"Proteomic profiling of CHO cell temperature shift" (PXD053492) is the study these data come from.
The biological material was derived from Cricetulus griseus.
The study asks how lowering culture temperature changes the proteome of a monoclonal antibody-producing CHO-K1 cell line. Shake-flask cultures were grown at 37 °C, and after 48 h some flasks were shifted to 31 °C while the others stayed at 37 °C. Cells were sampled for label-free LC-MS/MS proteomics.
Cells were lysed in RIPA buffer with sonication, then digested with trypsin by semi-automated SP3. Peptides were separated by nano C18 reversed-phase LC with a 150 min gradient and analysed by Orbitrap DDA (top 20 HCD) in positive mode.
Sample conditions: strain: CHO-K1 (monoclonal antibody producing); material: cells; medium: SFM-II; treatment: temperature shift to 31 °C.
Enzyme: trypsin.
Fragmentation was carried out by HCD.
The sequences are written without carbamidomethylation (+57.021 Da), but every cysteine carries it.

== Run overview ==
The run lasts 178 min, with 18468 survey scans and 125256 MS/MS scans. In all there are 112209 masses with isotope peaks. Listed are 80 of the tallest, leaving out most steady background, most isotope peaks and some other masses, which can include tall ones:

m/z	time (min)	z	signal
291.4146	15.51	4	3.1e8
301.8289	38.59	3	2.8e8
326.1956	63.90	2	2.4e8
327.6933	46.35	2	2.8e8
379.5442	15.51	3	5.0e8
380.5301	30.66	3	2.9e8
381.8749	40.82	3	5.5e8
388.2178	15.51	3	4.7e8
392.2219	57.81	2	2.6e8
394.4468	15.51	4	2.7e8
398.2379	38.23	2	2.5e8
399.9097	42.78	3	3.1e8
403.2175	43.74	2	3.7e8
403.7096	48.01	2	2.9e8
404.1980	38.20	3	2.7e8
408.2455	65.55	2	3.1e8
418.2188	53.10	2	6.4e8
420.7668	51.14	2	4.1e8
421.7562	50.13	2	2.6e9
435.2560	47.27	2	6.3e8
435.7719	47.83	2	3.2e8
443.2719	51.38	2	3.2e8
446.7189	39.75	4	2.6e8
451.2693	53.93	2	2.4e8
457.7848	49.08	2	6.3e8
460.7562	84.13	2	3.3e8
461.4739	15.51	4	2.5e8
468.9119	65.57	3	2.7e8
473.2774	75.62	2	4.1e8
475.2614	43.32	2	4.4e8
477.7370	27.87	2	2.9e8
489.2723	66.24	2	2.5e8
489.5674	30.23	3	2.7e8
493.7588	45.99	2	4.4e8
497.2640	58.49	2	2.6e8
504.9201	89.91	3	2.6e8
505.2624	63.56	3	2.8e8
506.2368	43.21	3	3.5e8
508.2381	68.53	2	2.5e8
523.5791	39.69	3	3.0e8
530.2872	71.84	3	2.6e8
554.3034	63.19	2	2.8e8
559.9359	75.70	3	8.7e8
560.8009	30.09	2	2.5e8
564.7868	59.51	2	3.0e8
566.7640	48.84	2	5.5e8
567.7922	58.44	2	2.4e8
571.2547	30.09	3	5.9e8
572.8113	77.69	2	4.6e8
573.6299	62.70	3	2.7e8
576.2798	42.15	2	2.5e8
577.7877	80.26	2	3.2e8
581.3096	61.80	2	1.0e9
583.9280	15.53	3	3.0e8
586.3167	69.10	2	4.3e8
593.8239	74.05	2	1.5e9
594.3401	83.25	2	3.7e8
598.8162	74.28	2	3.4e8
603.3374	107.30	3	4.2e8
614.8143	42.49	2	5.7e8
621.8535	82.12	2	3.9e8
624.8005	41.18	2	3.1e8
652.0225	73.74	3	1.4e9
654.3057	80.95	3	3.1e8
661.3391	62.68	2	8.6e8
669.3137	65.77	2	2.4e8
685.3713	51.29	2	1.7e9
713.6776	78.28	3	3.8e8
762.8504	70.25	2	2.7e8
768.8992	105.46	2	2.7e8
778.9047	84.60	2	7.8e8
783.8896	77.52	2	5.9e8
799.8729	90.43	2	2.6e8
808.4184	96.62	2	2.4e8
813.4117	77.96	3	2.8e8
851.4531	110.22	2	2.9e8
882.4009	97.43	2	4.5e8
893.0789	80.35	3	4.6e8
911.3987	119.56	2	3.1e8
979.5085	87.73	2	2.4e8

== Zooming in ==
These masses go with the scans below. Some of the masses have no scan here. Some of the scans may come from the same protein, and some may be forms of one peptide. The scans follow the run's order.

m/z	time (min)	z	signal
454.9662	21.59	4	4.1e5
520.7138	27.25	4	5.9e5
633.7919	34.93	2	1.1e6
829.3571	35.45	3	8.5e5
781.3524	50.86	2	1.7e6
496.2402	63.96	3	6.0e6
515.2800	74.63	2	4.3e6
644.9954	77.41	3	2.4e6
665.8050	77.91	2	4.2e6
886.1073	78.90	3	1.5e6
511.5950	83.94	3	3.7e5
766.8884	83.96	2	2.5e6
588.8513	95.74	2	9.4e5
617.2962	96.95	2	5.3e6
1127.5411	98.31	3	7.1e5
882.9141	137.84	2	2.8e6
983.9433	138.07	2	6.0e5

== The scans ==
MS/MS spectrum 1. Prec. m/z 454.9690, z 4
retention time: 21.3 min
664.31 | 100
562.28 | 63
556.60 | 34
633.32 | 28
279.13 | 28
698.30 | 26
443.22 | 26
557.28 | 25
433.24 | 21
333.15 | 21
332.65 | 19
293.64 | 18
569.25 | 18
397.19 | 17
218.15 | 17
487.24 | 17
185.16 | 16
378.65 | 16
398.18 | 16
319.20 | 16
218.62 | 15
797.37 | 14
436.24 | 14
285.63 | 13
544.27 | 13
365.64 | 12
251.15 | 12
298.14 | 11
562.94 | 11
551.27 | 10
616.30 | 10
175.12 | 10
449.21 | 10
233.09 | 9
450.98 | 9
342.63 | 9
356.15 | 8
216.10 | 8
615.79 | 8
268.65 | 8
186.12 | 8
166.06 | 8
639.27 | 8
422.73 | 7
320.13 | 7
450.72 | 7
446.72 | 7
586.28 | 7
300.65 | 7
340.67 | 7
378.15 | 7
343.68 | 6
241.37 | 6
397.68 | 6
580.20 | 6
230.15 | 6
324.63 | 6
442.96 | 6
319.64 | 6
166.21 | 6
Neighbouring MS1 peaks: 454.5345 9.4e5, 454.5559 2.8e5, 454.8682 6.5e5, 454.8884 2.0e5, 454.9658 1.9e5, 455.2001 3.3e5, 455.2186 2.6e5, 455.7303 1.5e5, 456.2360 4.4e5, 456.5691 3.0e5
First choice: METKPEQASEEPERR
Probability correct: 90%
From: A kinase anchor protein 12 (Akap12, A0A8C2MXL0)
Peak labels:
m/z 175.12: y1
m/z 343.68: y5^2+
m/z 487.24: y8^2+
m/z 551.27: y9^2+
m/z 615.79: y10^2+
m/z 664.31: y11^2+
m/z 443.22: y11^3+
m/z 285.63: b5-NH3^2+
m/z 449.21: b8-H2O^2+
m/z 233.09: a2
m/z 356.15: int EEP
m/z 616.30: y10^2+ isotope
Probable co-eluting peptide: IHM(ox)GNCAENTAK, 3+, precursor 454.53. Ions: y2 218.15, b2 251.15, y3 319.20, b3 398.18, y4 433.24, y5 562.28, b5 569.25, y6 633.32

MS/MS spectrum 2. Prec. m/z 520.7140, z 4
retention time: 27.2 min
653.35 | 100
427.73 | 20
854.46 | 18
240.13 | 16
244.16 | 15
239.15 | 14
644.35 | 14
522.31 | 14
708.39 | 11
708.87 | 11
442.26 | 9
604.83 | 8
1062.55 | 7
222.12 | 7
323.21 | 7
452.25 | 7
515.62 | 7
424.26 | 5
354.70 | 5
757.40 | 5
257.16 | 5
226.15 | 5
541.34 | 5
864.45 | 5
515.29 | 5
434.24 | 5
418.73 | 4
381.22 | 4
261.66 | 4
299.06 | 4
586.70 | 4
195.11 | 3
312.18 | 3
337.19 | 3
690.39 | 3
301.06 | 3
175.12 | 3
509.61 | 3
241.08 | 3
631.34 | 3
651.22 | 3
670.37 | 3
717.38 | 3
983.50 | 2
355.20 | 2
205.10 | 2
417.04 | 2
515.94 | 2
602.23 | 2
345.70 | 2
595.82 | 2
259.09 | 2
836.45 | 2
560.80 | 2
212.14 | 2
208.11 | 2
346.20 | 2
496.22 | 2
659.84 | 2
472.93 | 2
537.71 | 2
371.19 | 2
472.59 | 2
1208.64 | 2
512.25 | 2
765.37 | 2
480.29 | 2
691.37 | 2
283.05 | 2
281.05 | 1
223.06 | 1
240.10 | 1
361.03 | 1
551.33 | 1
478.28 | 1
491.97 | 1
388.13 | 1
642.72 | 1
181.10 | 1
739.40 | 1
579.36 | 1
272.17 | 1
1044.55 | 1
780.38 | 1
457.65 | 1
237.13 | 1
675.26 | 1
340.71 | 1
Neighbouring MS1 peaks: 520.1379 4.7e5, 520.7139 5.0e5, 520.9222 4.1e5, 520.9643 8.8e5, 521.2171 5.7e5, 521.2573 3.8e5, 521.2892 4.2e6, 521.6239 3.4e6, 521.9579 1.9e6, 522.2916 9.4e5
First choice: VHDHS(ph)EEEEEEQPLHR
Probability correct: 70%
From: DDB1 and CUL4 associated factor 8 (Dcaf8, G3H7Y3), if the peptide is right
Peak labels:
m/z 175.12: y1
m/z 312.18: y2
m/z 522.31: y4
m/z 261.66: y4^2+
m/z 237.13: b2
m/z 457.65: b7^2+
m/z 586.70: b9^2+
m/z 651.22: b10^2+
m/z 537.71: b9-H3PO4^2+
m/z 602.23: b10-H3PO4^2+
m/z 496.22: parent-H3PO4^4+

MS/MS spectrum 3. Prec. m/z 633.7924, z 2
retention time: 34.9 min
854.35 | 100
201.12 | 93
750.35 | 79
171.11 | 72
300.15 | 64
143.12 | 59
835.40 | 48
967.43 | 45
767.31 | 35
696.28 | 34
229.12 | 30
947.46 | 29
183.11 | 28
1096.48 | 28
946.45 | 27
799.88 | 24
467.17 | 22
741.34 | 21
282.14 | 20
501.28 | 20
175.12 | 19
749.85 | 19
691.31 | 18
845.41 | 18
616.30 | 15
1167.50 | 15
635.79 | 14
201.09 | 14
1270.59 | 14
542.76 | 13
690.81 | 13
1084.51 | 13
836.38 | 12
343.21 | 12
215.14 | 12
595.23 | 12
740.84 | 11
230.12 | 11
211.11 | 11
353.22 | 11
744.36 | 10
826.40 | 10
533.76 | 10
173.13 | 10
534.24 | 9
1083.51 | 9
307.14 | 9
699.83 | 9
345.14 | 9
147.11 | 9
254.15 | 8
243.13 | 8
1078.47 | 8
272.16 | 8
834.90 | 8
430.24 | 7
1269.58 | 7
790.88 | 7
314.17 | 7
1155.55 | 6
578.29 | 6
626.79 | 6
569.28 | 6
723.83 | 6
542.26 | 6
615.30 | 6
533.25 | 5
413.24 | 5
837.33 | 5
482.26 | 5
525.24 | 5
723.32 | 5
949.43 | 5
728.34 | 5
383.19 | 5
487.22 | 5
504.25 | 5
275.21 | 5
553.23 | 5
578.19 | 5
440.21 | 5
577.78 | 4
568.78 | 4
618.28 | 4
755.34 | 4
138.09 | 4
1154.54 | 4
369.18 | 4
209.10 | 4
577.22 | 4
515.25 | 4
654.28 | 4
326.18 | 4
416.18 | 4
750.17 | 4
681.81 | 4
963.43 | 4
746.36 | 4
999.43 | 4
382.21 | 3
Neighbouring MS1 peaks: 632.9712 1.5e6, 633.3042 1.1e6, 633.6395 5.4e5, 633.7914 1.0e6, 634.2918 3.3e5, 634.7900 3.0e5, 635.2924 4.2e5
First choice: VAELSATQCCK
Probability correct: 99%
From: DDB1 and CUL4 associated factor 8 (Dcaf8, G3H7Y3)
Peak labels:
m/z 147.11: y1
m/z 307.14: y2
m/z 467.17: y3
m/z 595.23: y4
m/z 696.28: y5
m/z 767.31: y6
m/z 854.35: y7
m/z 967.43: y8
m/z 1096.48: y9
m/z 1167.50: y10
m/z 171.11: b2
m/z 300.15: b3
m/z 413.24: b4
m/z 577.22: y4-H2O
m/z 1078.47: y9-H2O
m/z 282.14: b3-H2O
m/z 482.26: b5-H2O
m/z 143.12: a2
m/z 272.16: a3
m/z 314.17: int AEL
Probable co-eluting peptide: EVAVTQDAHTTQDASPAR, 3+, precursor 632.97. Ions: y1 175.12, b2 229.12, y3 343.21, y4 430.24, y5 501.28, y6 616.30, y7 744.36, y9 946.45, y10 1083.51, y12 1269.58

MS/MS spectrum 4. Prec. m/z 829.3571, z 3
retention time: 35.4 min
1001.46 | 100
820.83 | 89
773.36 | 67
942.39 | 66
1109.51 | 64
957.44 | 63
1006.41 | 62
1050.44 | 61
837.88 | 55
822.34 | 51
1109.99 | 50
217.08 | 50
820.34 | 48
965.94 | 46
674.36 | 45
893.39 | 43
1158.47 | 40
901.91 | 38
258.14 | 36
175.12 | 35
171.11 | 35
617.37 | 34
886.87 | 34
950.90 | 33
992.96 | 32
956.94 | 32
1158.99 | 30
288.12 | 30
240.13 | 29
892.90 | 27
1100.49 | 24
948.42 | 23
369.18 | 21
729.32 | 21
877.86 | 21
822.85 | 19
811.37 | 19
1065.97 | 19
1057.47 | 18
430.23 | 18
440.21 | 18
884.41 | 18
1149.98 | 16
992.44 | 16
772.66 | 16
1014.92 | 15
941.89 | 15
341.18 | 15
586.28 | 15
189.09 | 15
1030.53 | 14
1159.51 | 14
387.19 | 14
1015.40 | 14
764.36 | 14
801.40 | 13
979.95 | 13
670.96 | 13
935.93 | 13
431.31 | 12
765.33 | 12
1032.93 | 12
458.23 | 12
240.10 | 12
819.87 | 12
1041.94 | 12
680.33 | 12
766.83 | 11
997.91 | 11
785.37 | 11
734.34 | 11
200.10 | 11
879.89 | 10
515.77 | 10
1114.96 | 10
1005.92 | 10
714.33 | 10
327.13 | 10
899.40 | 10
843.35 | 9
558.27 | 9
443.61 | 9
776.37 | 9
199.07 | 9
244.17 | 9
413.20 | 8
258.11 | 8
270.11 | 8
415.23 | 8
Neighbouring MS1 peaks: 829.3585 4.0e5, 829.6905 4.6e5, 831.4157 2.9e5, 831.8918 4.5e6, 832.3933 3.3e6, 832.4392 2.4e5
First choice: GLSEAQQEGEAEEGATS(ph)DGEKKR
Probability correct: 85%
Runners-up: GLSEAQQEGEAEEGAT(ph)SDGEKKR - 10%
From: A kinase anchor protein 12 (Akap12, A0A8C2MXL0)
Peak labels under the best match:
m/z 175.12: y1
m/z 431.31: y3
m/z 617.37: y5
m/z 899.40: y7
m/z 729.32: y13^2+
m/z 822.34: y15^2+
m/z 886.87: y16^2+
m/z 950.90: y17^2+
m/z 1014.92: y18^2+
m/z 1050.44: y19^2+
m/z 1114.96: y20^2+
m/z 1158.47: y21^2+
m/z 171.11: b2
m/z 258.14: b3
m/z 387.19: b4
m/z 458.23: b5
m/z 586.28: b6
m/z 714.33: b7
m/z 1100.49: b11
m/z 1030.53: y10-H3PO4
m/z 515.77: y10-H3PO4^2+
m/z 680.33: y13-H3PO4^2+
m/z 773.36: y15-H3PO4^2+
m/z 837.88: y16-H3PO4^2+
m/z 877.86: y16-H2O^2+
m/z 901.91: y17-H3PO4^2+
m/z 941.89: y17-H2O^2+
m/z 942.39: y17-NH3^2+
m/z 965.94: y18-H3PO4^2+
m/z 1005.92: y18-H2O^2+
m/z 1006.41: y18-NH3^2+
m/z 1001.46: y19-H3PO4^2+
m/z 1041.94: y19-NH3^2+
m/z 1065.97: y20-H3PO4^2+
m/z 1109.51: y21-H3PO4^2+
m/z 1149.98: y21-NH3^2+
m/z 240.13: b3-H2O
m/z 369.18: b4-H2O
m/z 440.21: b5-H2O
m/z 430.23: a5
m/z 189.09: int SE-CO
m/z 199.07: int SE-H2O
m/z 200.10: int AQ
m/z 217.08: int SE
m/z 270.11: int SEA-H2O
m/z 288.12: int SEA

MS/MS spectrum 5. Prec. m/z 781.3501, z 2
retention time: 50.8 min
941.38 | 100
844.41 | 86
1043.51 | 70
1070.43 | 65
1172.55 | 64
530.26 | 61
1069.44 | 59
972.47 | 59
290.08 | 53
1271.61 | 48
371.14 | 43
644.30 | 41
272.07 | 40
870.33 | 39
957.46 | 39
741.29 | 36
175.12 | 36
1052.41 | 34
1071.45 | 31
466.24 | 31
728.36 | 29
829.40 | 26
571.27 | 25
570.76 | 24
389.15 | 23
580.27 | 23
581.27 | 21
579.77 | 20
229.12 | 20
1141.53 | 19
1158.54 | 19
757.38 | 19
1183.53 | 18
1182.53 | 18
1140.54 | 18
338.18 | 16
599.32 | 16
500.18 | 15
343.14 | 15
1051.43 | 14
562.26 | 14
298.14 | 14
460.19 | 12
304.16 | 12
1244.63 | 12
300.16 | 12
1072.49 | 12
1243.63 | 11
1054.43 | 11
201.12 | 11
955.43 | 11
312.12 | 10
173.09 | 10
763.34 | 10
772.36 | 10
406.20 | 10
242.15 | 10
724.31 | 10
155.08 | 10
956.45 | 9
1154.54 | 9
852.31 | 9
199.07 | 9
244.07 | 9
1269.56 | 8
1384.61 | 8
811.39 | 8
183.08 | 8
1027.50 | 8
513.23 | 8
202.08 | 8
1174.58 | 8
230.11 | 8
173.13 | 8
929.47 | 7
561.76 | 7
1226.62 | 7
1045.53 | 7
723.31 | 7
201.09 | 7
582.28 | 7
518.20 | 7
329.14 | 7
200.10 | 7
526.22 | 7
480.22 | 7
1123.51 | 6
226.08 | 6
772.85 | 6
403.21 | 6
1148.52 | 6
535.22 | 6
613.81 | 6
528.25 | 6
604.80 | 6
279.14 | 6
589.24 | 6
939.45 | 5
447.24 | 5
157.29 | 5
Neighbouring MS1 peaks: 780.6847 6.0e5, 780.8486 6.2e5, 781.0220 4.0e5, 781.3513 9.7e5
First choice: ECVEAQSLNPEER via the M+1 peak
Probability correct: 99%
From: A kinase anchor protein 12 (Akap12, A0A8C2MXL0)
Peak labels:
m/z 175.12: y1
m/z 304.16: y2
m/z 530.26: y4
m/z 644.30: y5
m/z 757.38: y6
m/z 844.41: y7
m/z 972.47: y8
m/z 1043.51: y9
m/z 1172.55: y10
m/z 1271.61: y11
m/z 290.08: b2
m/z 389.15: b3
m/z 518.20: b4
m/z 513.23: y4-NH3
m/z 955.43: y8-NH3
m/z 1154.54: y10-H2O
m/z 272.07: b2-H2O
m/z 371.14: b3-H2O
m/z 500.18: b4-H2O
m/z 300.16: int VEA
m/z 329.14: int EAQ

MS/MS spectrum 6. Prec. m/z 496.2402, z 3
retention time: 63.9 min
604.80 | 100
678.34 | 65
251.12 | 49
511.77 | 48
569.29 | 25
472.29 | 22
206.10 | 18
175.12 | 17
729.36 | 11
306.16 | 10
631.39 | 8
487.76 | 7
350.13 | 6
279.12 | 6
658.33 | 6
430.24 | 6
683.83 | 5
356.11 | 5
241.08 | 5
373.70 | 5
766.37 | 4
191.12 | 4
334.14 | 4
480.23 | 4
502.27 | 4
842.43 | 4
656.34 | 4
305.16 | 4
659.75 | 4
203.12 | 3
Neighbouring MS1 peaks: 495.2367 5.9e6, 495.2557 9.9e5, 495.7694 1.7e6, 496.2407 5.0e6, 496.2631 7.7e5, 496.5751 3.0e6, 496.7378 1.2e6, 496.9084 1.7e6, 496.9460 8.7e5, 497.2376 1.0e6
First choice: MFADYLATENRR
Probability correct: 99%
From: Coatomer subunit epsilon (COPE, Q60445)
Peak labels:
m/z 175.12: y1
m/z 373.70: y6^2+
m/z 430.24: y7^2+
m/z 511.77: y8^2+
m/z 569.29: y9^2+
m/z 604.80: y10^2+
m/z 678.34: y11^2+
m/z 279.12: b2
m/z 729.36: y6-NH3
m/z 251.12: a2
m/z 350.13: int ADY

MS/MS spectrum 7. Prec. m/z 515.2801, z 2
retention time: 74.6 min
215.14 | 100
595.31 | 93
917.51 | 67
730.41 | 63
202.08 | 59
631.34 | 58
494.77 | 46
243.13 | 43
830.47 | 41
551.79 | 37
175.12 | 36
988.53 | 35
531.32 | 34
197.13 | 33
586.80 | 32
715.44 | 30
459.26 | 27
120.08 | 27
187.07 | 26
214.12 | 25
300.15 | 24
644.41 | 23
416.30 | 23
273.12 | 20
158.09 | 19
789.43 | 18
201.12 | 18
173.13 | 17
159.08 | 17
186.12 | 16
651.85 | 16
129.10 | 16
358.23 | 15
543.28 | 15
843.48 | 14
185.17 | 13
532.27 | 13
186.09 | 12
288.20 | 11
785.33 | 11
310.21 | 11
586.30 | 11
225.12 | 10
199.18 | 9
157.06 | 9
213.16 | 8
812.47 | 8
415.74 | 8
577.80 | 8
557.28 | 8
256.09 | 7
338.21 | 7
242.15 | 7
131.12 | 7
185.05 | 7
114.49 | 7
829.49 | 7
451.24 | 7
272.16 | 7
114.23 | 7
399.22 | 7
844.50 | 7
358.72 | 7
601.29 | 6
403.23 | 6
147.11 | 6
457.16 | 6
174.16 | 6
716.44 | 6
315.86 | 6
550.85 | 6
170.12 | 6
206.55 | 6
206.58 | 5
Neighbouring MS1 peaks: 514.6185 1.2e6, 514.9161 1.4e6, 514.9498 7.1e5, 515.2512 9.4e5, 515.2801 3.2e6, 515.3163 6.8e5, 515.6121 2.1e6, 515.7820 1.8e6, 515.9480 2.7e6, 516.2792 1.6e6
First choice: DAIVVELDR
Probability correct: 99%
From: Coatomer subunit epsilon (COPE, Q60445)
Peak labels:
m/z 175.12: y1
m/z 403.23: y3
m/z 532.27: y4
m/z 631.34: y5
m/z 730.41: y6
m/z 843.48: y7
m/z 187.07: b2
m/z 300.15: b3
m/z 399.22: b4
m/z 158.09: y1-NH3
m/z 273.12: y2-NH3
m/z 159.08: a2
m/z 272.16: a3

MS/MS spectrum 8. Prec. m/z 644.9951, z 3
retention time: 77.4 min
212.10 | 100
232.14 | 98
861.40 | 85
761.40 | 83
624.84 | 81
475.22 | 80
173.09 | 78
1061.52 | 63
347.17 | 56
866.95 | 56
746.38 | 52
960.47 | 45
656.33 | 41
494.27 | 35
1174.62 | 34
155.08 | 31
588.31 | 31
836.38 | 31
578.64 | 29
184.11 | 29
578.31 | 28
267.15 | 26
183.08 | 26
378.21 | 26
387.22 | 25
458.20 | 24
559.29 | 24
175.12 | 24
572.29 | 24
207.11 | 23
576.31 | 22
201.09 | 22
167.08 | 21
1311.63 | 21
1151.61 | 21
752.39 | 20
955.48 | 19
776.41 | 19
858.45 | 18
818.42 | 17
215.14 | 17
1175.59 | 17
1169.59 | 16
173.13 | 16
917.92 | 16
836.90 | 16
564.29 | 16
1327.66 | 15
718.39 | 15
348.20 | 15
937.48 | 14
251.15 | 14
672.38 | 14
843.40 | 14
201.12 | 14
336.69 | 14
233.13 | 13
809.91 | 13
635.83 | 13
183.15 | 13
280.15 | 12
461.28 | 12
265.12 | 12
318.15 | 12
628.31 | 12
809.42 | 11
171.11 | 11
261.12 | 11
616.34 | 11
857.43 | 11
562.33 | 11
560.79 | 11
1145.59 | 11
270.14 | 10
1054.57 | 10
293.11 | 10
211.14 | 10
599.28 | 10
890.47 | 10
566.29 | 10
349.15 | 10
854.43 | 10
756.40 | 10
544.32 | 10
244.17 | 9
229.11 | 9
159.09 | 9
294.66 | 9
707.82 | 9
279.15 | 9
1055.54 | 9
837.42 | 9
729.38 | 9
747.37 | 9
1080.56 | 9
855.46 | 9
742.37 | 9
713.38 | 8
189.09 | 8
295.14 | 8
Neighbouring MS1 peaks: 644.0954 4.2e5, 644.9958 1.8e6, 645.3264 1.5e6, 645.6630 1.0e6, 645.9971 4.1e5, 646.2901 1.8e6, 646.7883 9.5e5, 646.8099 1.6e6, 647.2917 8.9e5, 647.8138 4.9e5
First choice: EAPNPIHLTVDTGLQN(deam)GR
Probability correct: 99%
From: Eukaryotic translation initiation factor 3 subunit F (Eif3f, A0A8C2LP68)
Peak labels:
m/z 175.12: y1
m/z 232.14: y2
m/z 347.17: y3
m/z 475.22: y4
m/z 588.31: y5
m/z 294.66: y5^2+
m/z 746.38: y7
m/z 861.40: y8
m/z 960.47: y9
m/z 1061.52: y10
m/z 1174.62: y11
m/z 656.33: y12^2+
m/z 761.40: y14^2+
m/z 818.42: y15^2+
m/z 866.95: y16^2+
m/z 201.09: b2
m/z 458.20: y4-NH3
m/z 628.31: y6-NH3
m/z 843.40: y8-H2O
m/z 752.39: y14-H2O^2+
m/z 809.42: y15-H2O^2+
m/z 809.91: y15-NH3^2+
m/z 858.45: y16-NH3^2+
m/z 183.08: b2-H2O
m/z 955.48: b9-H2O
m/z 1054.57: b10-H2O
m/z 1055.54: b10-NH3
m/z 1169.59: b11-H2O
m/z 635.83: b12-H2O^2+
m/z 1327.66: b13-H2O
m/z 173.09: a2
m/z 270.14: a3
m/z 171.11: int GL
m/z 173.13: int TV-CO
m/z 183.15: int PI-CO
m/z 184.11: int PN-CO
m/z 201.12: int TV
m/z 211.14: int PI
m/z 212.10: int PN
m/z 215.14: int LT
m/z 251.15: int IH
m/z 348.20: int PIH
m/z 461.28: int PIHL
m/z 559.29: int PNPIH
m/z 562.33: int PIHLT
m/z 672.38: int PNPIHL

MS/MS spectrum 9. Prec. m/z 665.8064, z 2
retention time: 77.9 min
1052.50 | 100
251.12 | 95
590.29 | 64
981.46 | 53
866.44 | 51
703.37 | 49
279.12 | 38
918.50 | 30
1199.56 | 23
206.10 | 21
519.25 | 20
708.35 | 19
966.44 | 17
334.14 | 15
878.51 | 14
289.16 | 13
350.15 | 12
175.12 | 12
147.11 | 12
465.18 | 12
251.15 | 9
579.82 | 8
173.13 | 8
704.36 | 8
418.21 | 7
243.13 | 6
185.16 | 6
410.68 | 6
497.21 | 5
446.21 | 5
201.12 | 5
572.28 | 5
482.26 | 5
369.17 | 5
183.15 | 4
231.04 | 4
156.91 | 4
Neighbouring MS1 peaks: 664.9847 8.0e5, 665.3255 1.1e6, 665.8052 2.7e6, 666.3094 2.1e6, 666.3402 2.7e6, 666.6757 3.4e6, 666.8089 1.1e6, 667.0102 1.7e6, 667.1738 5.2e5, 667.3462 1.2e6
First choice: MFADYLATENR
Probability correct: 99%
From: Coatomer subunit epsilon (COPE, Q60445)
Peak labels:
m/z 175.12: y1
m/z 289.16: y2
m/z 418.21: y3
m/z 519.25: y4
m/z 590.29: y5
m/z 703.37: y6
m/z 866.44: y7
m/z 981.46: y8
m/z 1052.50: y9
m/z 1199.56: y10
m/z 279.12: b2
m/z 350.15: b3
m/z 465.18: b4
m/z 572.28: y5-H2O
m/z 251.12: a2
m/z 334.14: int FAD
m/z 497.21: int FADY

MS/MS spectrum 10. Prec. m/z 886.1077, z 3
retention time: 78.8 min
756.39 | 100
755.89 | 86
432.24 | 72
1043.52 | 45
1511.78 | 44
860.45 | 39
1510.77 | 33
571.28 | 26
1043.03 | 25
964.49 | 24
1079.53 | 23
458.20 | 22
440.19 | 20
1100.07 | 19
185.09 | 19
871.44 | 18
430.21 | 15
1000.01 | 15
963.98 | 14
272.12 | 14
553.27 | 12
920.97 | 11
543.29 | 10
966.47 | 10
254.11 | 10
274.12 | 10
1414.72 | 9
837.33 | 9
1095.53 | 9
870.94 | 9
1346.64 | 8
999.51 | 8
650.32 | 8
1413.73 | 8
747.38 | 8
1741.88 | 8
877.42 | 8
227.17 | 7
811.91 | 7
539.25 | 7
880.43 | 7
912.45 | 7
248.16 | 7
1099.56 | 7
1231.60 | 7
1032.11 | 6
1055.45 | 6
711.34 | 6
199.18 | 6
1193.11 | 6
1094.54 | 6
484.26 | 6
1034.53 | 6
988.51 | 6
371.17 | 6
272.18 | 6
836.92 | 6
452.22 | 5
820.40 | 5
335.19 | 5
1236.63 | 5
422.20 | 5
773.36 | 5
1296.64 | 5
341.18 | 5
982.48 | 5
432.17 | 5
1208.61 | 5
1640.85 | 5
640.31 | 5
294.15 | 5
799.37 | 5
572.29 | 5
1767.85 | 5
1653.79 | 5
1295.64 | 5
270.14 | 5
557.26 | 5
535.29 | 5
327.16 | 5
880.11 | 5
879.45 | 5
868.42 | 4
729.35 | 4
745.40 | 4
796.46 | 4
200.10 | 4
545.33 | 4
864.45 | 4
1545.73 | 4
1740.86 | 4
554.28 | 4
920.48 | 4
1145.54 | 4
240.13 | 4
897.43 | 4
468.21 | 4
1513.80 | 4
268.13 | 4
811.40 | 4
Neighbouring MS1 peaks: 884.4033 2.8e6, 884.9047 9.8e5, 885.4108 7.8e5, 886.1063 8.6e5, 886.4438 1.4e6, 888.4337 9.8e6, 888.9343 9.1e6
First choice: SPSWISASVTEPPEQAKDEAIPSTK via the M+1 peak
Probability correct: 45%
Runners-up: SPSWISASVTEPPEQ(deam)AKDEAIPSTK - 40%
From: A kinase anchor protein 12 (Akap12, A0A8C2MXL0)
Peak labels under the best match:
m/z 248.16: y2
m/z 335.19: y3
m/z 432.24: y4
m/z 545.33: y5
m/z 745.40: y7
m/z 860.45: y8
m/z 988.51: y9
m/z 1413.73: y13
m/z 1510.77: y14
m/z 755.89: y14^2+
m/z 820.40: y15^2+
m/z 1740.86: y16
m/z 870.94: y16^2+
m/z 920.48: y17^2+
m/z 963.98: y18^2+
m/z 999.51: y19^2+
m/z 1043.03: y20^2+
m/z 1099.56: y21^2+
m/z 185.09: b2
m/z 272.12: b3
m/z 458.20: b4
m/z 571.28: b5
m/z 729.35: b7
m/z 1145.54: b11
m/z 422.20: y8-NH3^2+
m/z 650.32: y12-NH3^2+
m/z 747.38: y14-NH3^2+
m/z 811.40: y15-H2O^2+
m/z 811.91: y15-NH3^2+
m/z 1034.53: y20-NH3^2+
m/z 254.11: b3-H2O
m/z 440.19: b4-H2O
m/z 553.27: b5-H2O
m/z 640.31: b6-H2O
m/z 711.34: b7-H2O
m/z 897.43: b9-H2O
m/z 430.21: a4
m/z 543.29: a5
m/z 880.11: parent-NH3^3+
m/z 200.10: int QA
m/z 274.12: int SW
m/z 484.26: int PSWI
m/z 756.39: y14^2+ isotope
m/z 871.44: y16^2+ isotope
m/z 1000.01: y19^2+ isotope
m/z 1043.52: y20^2+ isotope
m/z 1100.07: y21^2+ isotope
m/z 1414.72: y13 isotope
m/z 1511.78: y14 isotope
m/z 1741.88: y16 isotope

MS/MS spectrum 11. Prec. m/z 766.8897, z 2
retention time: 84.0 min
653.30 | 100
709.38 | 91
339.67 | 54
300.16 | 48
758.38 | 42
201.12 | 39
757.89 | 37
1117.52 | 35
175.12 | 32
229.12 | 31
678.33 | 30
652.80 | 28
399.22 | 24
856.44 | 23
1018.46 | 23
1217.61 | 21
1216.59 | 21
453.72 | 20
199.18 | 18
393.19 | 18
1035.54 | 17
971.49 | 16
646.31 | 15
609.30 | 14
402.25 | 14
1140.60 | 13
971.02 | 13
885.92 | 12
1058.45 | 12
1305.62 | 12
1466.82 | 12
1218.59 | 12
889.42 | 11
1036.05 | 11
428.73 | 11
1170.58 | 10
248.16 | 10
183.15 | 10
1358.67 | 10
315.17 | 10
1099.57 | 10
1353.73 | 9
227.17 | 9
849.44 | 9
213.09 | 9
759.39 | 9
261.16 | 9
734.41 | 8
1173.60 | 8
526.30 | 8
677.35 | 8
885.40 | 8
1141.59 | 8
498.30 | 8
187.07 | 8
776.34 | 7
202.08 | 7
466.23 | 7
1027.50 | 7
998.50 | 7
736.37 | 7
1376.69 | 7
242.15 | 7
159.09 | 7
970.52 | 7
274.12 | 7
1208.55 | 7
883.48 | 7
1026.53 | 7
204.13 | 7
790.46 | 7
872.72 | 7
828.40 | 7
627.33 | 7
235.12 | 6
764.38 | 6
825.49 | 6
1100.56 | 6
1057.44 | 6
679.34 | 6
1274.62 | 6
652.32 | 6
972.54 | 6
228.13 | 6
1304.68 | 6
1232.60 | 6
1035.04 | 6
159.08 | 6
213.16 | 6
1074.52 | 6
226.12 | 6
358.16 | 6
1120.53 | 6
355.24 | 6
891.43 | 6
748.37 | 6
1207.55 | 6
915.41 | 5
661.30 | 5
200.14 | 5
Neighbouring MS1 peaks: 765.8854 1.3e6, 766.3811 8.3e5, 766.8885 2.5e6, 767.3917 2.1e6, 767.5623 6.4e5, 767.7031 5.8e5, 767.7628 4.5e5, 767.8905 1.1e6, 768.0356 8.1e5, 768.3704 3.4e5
Against scan 7, the neutral mass is about 503.22 Da heavier. The peaks in common include that scan's b2, b3, b4 and y1.
First choice: DAIVVELDREMSR
Probability correct: 99%
From: Coatomer subunit epsilon (COPE, Q60445)
Peak labels:
m/z 175.12: y1
m/z 393.19: y3
m/z 678.33: y5
m/z 453.72: y7^2+
m/z 709.38: y12^2+
m/z 187.07: b2
m/z 300.16: b3
m/z 399.22: b4
m/z 498.30: b5
m/z 627.33: b6
m/z 1140.60: b10
m/z 1358.67: b12
m/z 661.30: y5-NH3
m/z 776.34: y6-NH3
m/z 889.42: y7-NH3
m/z 1018.46: y8-NH3
m/z 1117.52: y9-NH3
m/z 1216.59: y10-NH3
m/z 159.08: a2
m/z 757.89: parent-H2O^2+
m/z 758.38: parent-NH3^2+
Probable co-eluting peptide: VEESSWLIEDGKVVTVHLEK, 3+, precursor 766.40. Ions: b2 229.12, b3 358.16, y4 526.30, y12 1353.73, y13 1466.82

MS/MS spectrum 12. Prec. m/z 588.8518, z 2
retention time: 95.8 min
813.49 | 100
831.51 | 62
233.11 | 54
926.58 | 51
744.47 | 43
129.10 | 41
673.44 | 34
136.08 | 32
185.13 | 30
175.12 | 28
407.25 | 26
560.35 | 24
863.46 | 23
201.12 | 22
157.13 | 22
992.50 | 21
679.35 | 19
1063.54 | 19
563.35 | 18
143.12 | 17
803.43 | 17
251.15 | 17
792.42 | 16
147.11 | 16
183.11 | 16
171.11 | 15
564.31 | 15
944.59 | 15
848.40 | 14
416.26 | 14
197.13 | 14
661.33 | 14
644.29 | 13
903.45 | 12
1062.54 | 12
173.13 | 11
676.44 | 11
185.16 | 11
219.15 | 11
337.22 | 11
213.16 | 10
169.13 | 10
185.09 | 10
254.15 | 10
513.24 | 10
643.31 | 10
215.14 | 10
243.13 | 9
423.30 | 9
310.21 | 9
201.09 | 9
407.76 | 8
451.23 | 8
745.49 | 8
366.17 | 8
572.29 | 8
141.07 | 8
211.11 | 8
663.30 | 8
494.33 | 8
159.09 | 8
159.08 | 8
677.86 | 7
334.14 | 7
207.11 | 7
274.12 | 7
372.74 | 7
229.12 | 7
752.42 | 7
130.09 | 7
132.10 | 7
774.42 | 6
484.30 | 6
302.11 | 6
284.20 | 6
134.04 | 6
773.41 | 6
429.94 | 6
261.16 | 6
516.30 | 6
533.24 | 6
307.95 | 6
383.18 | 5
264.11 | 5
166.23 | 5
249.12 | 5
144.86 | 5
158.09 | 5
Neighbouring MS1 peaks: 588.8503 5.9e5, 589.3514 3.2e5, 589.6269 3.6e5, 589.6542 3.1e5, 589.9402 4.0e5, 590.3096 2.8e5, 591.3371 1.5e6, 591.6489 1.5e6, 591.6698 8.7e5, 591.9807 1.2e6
First choice: LHPVILASIVD
Probability correct: 99%
From: Eukaryotic translation initiation factor 3 subunit F (Eif3f, A0A8C2LP68)
Peak labels:
m/z 134.04: y1
m/z 233.11: y2
m/z 251.15: b2
m/z 560.35: b5
m/z 673.44: b6
m/z 337.22: b6^2+
m/z 744.47: b7
m/z 372.74: b7^2+
m/z 831.51: b8
m/z 416.26: b8^2+
m/z 944.59: b9
m/z 813.49: b8-H2O
m/z 407.25: b8-H2O^2+
m/z 926.58: b9-H2O
m/z 310.21: int PVI
m/z 423.30: int PVIL
m/z 494.33: int PVILA

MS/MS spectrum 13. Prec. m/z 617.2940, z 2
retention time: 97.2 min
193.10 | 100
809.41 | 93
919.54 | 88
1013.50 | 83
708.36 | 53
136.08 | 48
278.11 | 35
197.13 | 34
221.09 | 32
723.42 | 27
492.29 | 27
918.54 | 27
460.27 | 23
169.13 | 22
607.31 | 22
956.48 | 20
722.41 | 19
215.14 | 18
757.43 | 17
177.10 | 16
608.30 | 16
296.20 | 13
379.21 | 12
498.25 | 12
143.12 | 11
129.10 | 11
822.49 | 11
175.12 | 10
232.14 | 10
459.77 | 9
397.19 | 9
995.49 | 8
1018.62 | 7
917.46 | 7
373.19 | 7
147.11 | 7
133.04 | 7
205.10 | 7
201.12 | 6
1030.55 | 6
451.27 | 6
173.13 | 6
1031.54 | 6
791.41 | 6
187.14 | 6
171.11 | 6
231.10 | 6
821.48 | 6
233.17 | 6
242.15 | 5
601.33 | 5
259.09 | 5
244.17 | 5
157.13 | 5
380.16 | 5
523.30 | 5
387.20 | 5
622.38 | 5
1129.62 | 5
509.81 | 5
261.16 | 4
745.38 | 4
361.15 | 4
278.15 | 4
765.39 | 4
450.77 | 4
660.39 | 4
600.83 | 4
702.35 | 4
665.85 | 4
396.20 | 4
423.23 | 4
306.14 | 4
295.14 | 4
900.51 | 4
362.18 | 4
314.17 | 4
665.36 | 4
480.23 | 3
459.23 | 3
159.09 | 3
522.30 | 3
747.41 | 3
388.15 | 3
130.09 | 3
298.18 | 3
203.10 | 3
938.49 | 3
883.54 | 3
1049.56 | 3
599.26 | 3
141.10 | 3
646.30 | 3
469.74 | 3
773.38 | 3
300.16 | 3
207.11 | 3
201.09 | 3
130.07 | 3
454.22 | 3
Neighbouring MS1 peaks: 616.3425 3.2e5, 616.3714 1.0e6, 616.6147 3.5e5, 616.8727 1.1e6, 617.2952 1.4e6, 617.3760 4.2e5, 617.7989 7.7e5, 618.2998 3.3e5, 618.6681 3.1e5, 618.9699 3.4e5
First choice: GYGFTTDLFGR
Probability correct: 99%
From: Heterogeneous nuclear ribonucleoprotein F (Hnrnpf, A0A8C2M9S5)
Peak labels:
m/z 175.12: y1
m/z 232.14: y2
m/z 379.21: y3
m/z 492.29: y4
m/z 607.31: y5
m/z 708.36: y6
m/z 809.41: y7
m/z 956.48: y8
m/z 1013.50: y9
m/z 221.09: b2
m/z 278.11: b3
m/z 362.18: y3-NH3
m/z 791.41: y7-H2O
m/z 396.20: y7-H2O^2+
m/z 938.49: y8-H2O
m/z 469.74: y8-H2O^2+
m/z 995.49: y9-H2O
m/z 498.25: y9-H2O^2+
m/z 193.10: a2
m/z 608.30: parent-H2O^2+
m/z 177.10: int GF-CO
m/z 203.10: int TT
m/z 205.10: int GF
m/z 233.17: int LF-CO
m/z 261.16: int LF
m/z 306.14: int GFT
m/z 136.08: Imm-Y

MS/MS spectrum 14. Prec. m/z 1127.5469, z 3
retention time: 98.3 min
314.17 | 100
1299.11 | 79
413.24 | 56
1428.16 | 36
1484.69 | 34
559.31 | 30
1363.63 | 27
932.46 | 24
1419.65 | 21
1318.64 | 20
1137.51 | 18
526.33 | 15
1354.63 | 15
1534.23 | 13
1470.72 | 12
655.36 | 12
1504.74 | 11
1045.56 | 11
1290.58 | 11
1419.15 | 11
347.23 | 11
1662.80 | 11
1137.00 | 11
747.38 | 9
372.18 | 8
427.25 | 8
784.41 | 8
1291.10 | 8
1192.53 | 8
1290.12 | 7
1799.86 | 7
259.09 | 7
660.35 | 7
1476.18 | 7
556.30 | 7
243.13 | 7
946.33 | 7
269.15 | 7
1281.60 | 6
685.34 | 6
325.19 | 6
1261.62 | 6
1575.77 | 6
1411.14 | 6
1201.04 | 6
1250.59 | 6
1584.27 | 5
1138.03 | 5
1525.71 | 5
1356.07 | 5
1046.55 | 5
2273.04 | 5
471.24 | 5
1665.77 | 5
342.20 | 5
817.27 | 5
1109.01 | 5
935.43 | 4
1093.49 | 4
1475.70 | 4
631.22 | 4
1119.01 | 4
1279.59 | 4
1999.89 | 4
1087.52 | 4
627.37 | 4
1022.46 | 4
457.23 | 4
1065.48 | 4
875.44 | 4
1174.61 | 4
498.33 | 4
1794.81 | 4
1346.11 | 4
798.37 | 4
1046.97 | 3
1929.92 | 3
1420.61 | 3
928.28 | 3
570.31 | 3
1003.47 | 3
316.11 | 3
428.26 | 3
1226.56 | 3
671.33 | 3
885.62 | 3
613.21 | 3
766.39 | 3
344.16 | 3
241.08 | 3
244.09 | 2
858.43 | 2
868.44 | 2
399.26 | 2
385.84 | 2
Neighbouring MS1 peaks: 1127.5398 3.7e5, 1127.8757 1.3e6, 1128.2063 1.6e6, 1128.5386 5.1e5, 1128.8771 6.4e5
First choice: DVVVLEEPVQGSEAEHSAWGSEIGQSTPDSLK
Probability correct: 90%
From: A kinase anchor protein 12 (Akap12, A0A8C2MXL0)
Peak labels:
m/z 347.23: y3
m/z 559.31: y5
m/z 660.35: y6
m/z 747.38: y7
m/z 875.44: y8
m/z 932.46: y9
m/z 1045.56: y10
m/z 1174.61: y11
m/z 1261.62: y12
m/z 1318.64: y13
m/z 1504.74: y14
m/z 1575.77: y15
m/z 1662.80: y16
m/z 1799.86: y17
m/z 2273.04: y22
m/z 1137.00: y22^2+
m/z 1201.04: y23^2+
m/z 1250.59: y24^2+
m/z 1299.11: y25^2+
m/z 1363.63: y26^2+
m/z 1428.16: y27^2+
m/z 1484.69: y28^2+
m/z 1534.23: y29^2+
m/z 314.17: b3
m/z 413.24: b4
m/z 526.33: b5
m/z 655.36: b6
m/z 784.41: b7
m/z 858.43: y8-NH3
m/z 1192.53: y23-NH3^2+
m/z 1290.12: y25-H2O^2+
m/z 1290.58: y25-NH3^2+
m/z 1354.63: y26-H2O^2+
m/z 1419.15: y27-H2O^2+
m/z 1419.65: y27-NH3^2+
m/z 1475.70: y28-H2O^2+
m/z 1476.18: y28-NH3^2+
m/z 1525.71: y29-NH3^2+
m/z 766.39: b7-H2O
m/z 498.33: a5
m/z 627.37: a6
m/z 243.13: int LE
m/z 259.09: int EE
m/z 325.19: int PVQ
m/z 342.20: int VLE
m/z 372.18: int LEE
m/z 471.24: int VLEE
m/z 1137.51: y22^2+ isotope

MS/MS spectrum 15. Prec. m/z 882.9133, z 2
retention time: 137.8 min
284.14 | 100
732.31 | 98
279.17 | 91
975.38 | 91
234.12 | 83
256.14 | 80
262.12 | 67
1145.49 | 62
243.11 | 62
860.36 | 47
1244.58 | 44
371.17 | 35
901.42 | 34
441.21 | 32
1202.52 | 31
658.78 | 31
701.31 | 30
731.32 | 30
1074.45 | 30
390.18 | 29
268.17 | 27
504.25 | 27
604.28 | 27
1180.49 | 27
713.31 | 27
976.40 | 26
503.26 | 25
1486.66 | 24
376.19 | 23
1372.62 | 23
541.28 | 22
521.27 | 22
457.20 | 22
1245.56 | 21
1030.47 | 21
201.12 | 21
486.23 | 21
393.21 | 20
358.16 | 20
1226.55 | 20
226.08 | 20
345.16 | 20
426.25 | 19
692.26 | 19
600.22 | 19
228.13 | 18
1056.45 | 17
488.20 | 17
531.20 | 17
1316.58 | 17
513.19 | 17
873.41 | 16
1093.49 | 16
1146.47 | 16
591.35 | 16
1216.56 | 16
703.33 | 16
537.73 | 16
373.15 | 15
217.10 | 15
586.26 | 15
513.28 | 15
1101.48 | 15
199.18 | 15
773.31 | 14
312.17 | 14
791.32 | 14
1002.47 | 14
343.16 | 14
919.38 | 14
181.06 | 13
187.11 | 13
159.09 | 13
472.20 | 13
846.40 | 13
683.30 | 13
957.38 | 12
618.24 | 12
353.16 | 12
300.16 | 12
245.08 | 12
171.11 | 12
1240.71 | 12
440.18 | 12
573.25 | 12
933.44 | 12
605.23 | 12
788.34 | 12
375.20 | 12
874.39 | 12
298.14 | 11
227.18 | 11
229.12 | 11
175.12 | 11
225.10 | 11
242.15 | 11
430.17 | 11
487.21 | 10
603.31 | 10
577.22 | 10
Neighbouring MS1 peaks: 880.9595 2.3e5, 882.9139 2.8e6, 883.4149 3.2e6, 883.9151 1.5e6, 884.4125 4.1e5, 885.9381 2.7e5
First choice: GLPWSCSIEDVQNFL
Probability correct: 99%
From: Heterogeneous nuclear ribonucleoprotein F (Hnrnpf, A0A8C2M9S5)
Peak labels:
m/z 279.17: y2
m/z 393.21: y3
m/z 521.27: y4
m/z 171.11: b2
m/z 268.17: b3
m/z 541.28: b5
m/z 701.31: b6
m/z 788.34: b7
m/z 901.42: b8
m/z 1030.47: b9
m/z 1145.49: b10
m/z 1244.58: b11
m/z 1372.62: b12
m/z 1486.66: b13
m/z 375.20: y3-H2O
m/z 376.19: y3-NH3
m/z 503.26: y4-H2O
m/z 504.25: y4-NH3
m/z 603.31: y5-NH3
m/z 846.40: y7-H2O
m/z 683.30: b6-H2O
m/z 1226.55: b11-H2O
m/z 513.28: a5
m/z 1002.47: a9
m/z 1216.56: a11
m/z 874.39: parent-NH3^2+
m/z 343.16: int DVQ
m/z 353.16: int PWS-H2O
m/z 358.16: int IED
m/z 371.17: int PWS
m/z 390.18: int QNF
m/z 457.20: int DVQN
m/z 472.20: int EDVQ
m/z 531.20: int PWSC
m/z 731.32: int PWSCSI
m/z 159.09: Imm-W

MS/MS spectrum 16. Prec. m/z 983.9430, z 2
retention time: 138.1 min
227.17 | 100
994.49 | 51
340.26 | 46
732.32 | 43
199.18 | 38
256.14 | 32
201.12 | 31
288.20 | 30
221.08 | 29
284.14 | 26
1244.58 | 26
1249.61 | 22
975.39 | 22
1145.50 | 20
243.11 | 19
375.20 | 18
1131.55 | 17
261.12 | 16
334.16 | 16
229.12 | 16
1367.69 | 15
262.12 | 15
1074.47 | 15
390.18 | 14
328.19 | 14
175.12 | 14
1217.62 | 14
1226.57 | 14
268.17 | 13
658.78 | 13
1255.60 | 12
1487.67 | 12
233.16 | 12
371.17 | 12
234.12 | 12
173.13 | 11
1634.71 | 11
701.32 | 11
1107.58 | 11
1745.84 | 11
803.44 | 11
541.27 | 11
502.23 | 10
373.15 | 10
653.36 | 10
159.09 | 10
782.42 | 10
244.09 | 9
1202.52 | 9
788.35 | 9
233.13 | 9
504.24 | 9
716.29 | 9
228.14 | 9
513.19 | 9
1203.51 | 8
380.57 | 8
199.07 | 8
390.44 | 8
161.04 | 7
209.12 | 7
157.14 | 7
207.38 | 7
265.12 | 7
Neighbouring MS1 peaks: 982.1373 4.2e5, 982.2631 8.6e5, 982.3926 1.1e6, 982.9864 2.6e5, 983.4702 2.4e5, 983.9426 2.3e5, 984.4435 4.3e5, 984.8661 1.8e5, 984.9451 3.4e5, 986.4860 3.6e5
Compared with scan 15, this peptide measures about 202.06 Da heavier. Recurring here: scan 15's b3, b5, b6, b7, b10 and b11.
First choice: GLPWSCSIEDVQNFLSD
Probability correct: 90%
From: Heterogeneous nuclear ribonucleoprotein F (Hnrnpf, A0A8C2M9S5)
Peak labels:
m/z 221.08: y2
m/z 334.16: y3
m/z 268.17: b3
m/z 541.27: b5
m/z 701.32: b6
m/z 788.35: b7
m/z 1145.50: b10
m/z 1244.58: b11
m/z 1226.57: b11-H2O
m/z 159.09: Imm-W

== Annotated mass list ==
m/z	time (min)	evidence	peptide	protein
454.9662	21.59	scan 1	METKPEQASEEPERR	Akap12
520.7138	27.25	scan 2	VHDHS(ph)EEEEEEQPLHR (uncertain)	Dcaf8, if the peptide is right
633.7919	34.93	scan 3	VAELSATQCCK	Dcaf8
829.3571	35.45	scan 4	GLSEAQQEGEAEEGATS(ph)DGEKKR (site uncertain)	Akap12
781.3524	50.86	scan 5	ECVEAQSLNPEER via the M+1 peak	Akap12
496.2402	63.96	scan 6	MFADYLATENRR	COPE
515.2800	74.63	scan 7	DAIVVELDR	COPE
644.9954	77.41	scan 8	EAPNPIHLTVDTGLQN(deam)GR	Eif3f
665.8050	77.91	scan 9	MFADYLATENR	COPE
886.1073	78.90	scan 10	SPSWISASVTEPPEQAKDEAIPSTK via the M+1 peak (uncertain)	Akap12
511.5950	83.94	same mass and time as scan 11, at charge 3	DAIVVELDREMSR	COPE
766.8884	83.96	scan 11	DAIVVELDREMSR	COPE
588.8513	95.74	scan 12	LHPVILASIVD	Eif3f
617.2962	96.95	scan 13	GYGFTTDLFGR	Hnrnpf
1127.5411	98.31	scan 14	DVVVLEEPVQGSEAEHSAWGSEIGQSTPDSLK	Akap12
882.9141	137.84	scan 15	GLPWSCSIEDVQNFL	Hnrnpf
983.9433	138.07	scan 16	GLPWSCSIEDVQNFLSD	Hnrnpf

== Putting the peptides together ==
- Scans 1, 4, 5, 10 and 14: 5 peptides of A kinase anchor protein 12 (Akap12, A0A8C2MXL0). These scans cover residues 567-589, 891-915, 1070-1101, 1291-1303 and 1314-1328 of its 1724 residues.
- Scans 6, 7, 9 and 11: 4 peptides of Coatomer subunit epsilon (COPE, Q60445). These scans cover residues 86-110 of its 308 residues.
- Scans 8 and 12: 2 peptides of Eukaryotic translation initiation factor 3 subunit F (Eif3f, A0A8C2LP68). These scans cover residues 99-109 and 198-215 of its 362 residues.
- Scans 13, 15 and 16: 3 peptides of Heterogeneous nuclear ribonucleoprotein F (Hnrnpf, A0A8C2M9S5). These scans cover residues 17-33 and 252-262 of its 415 residues.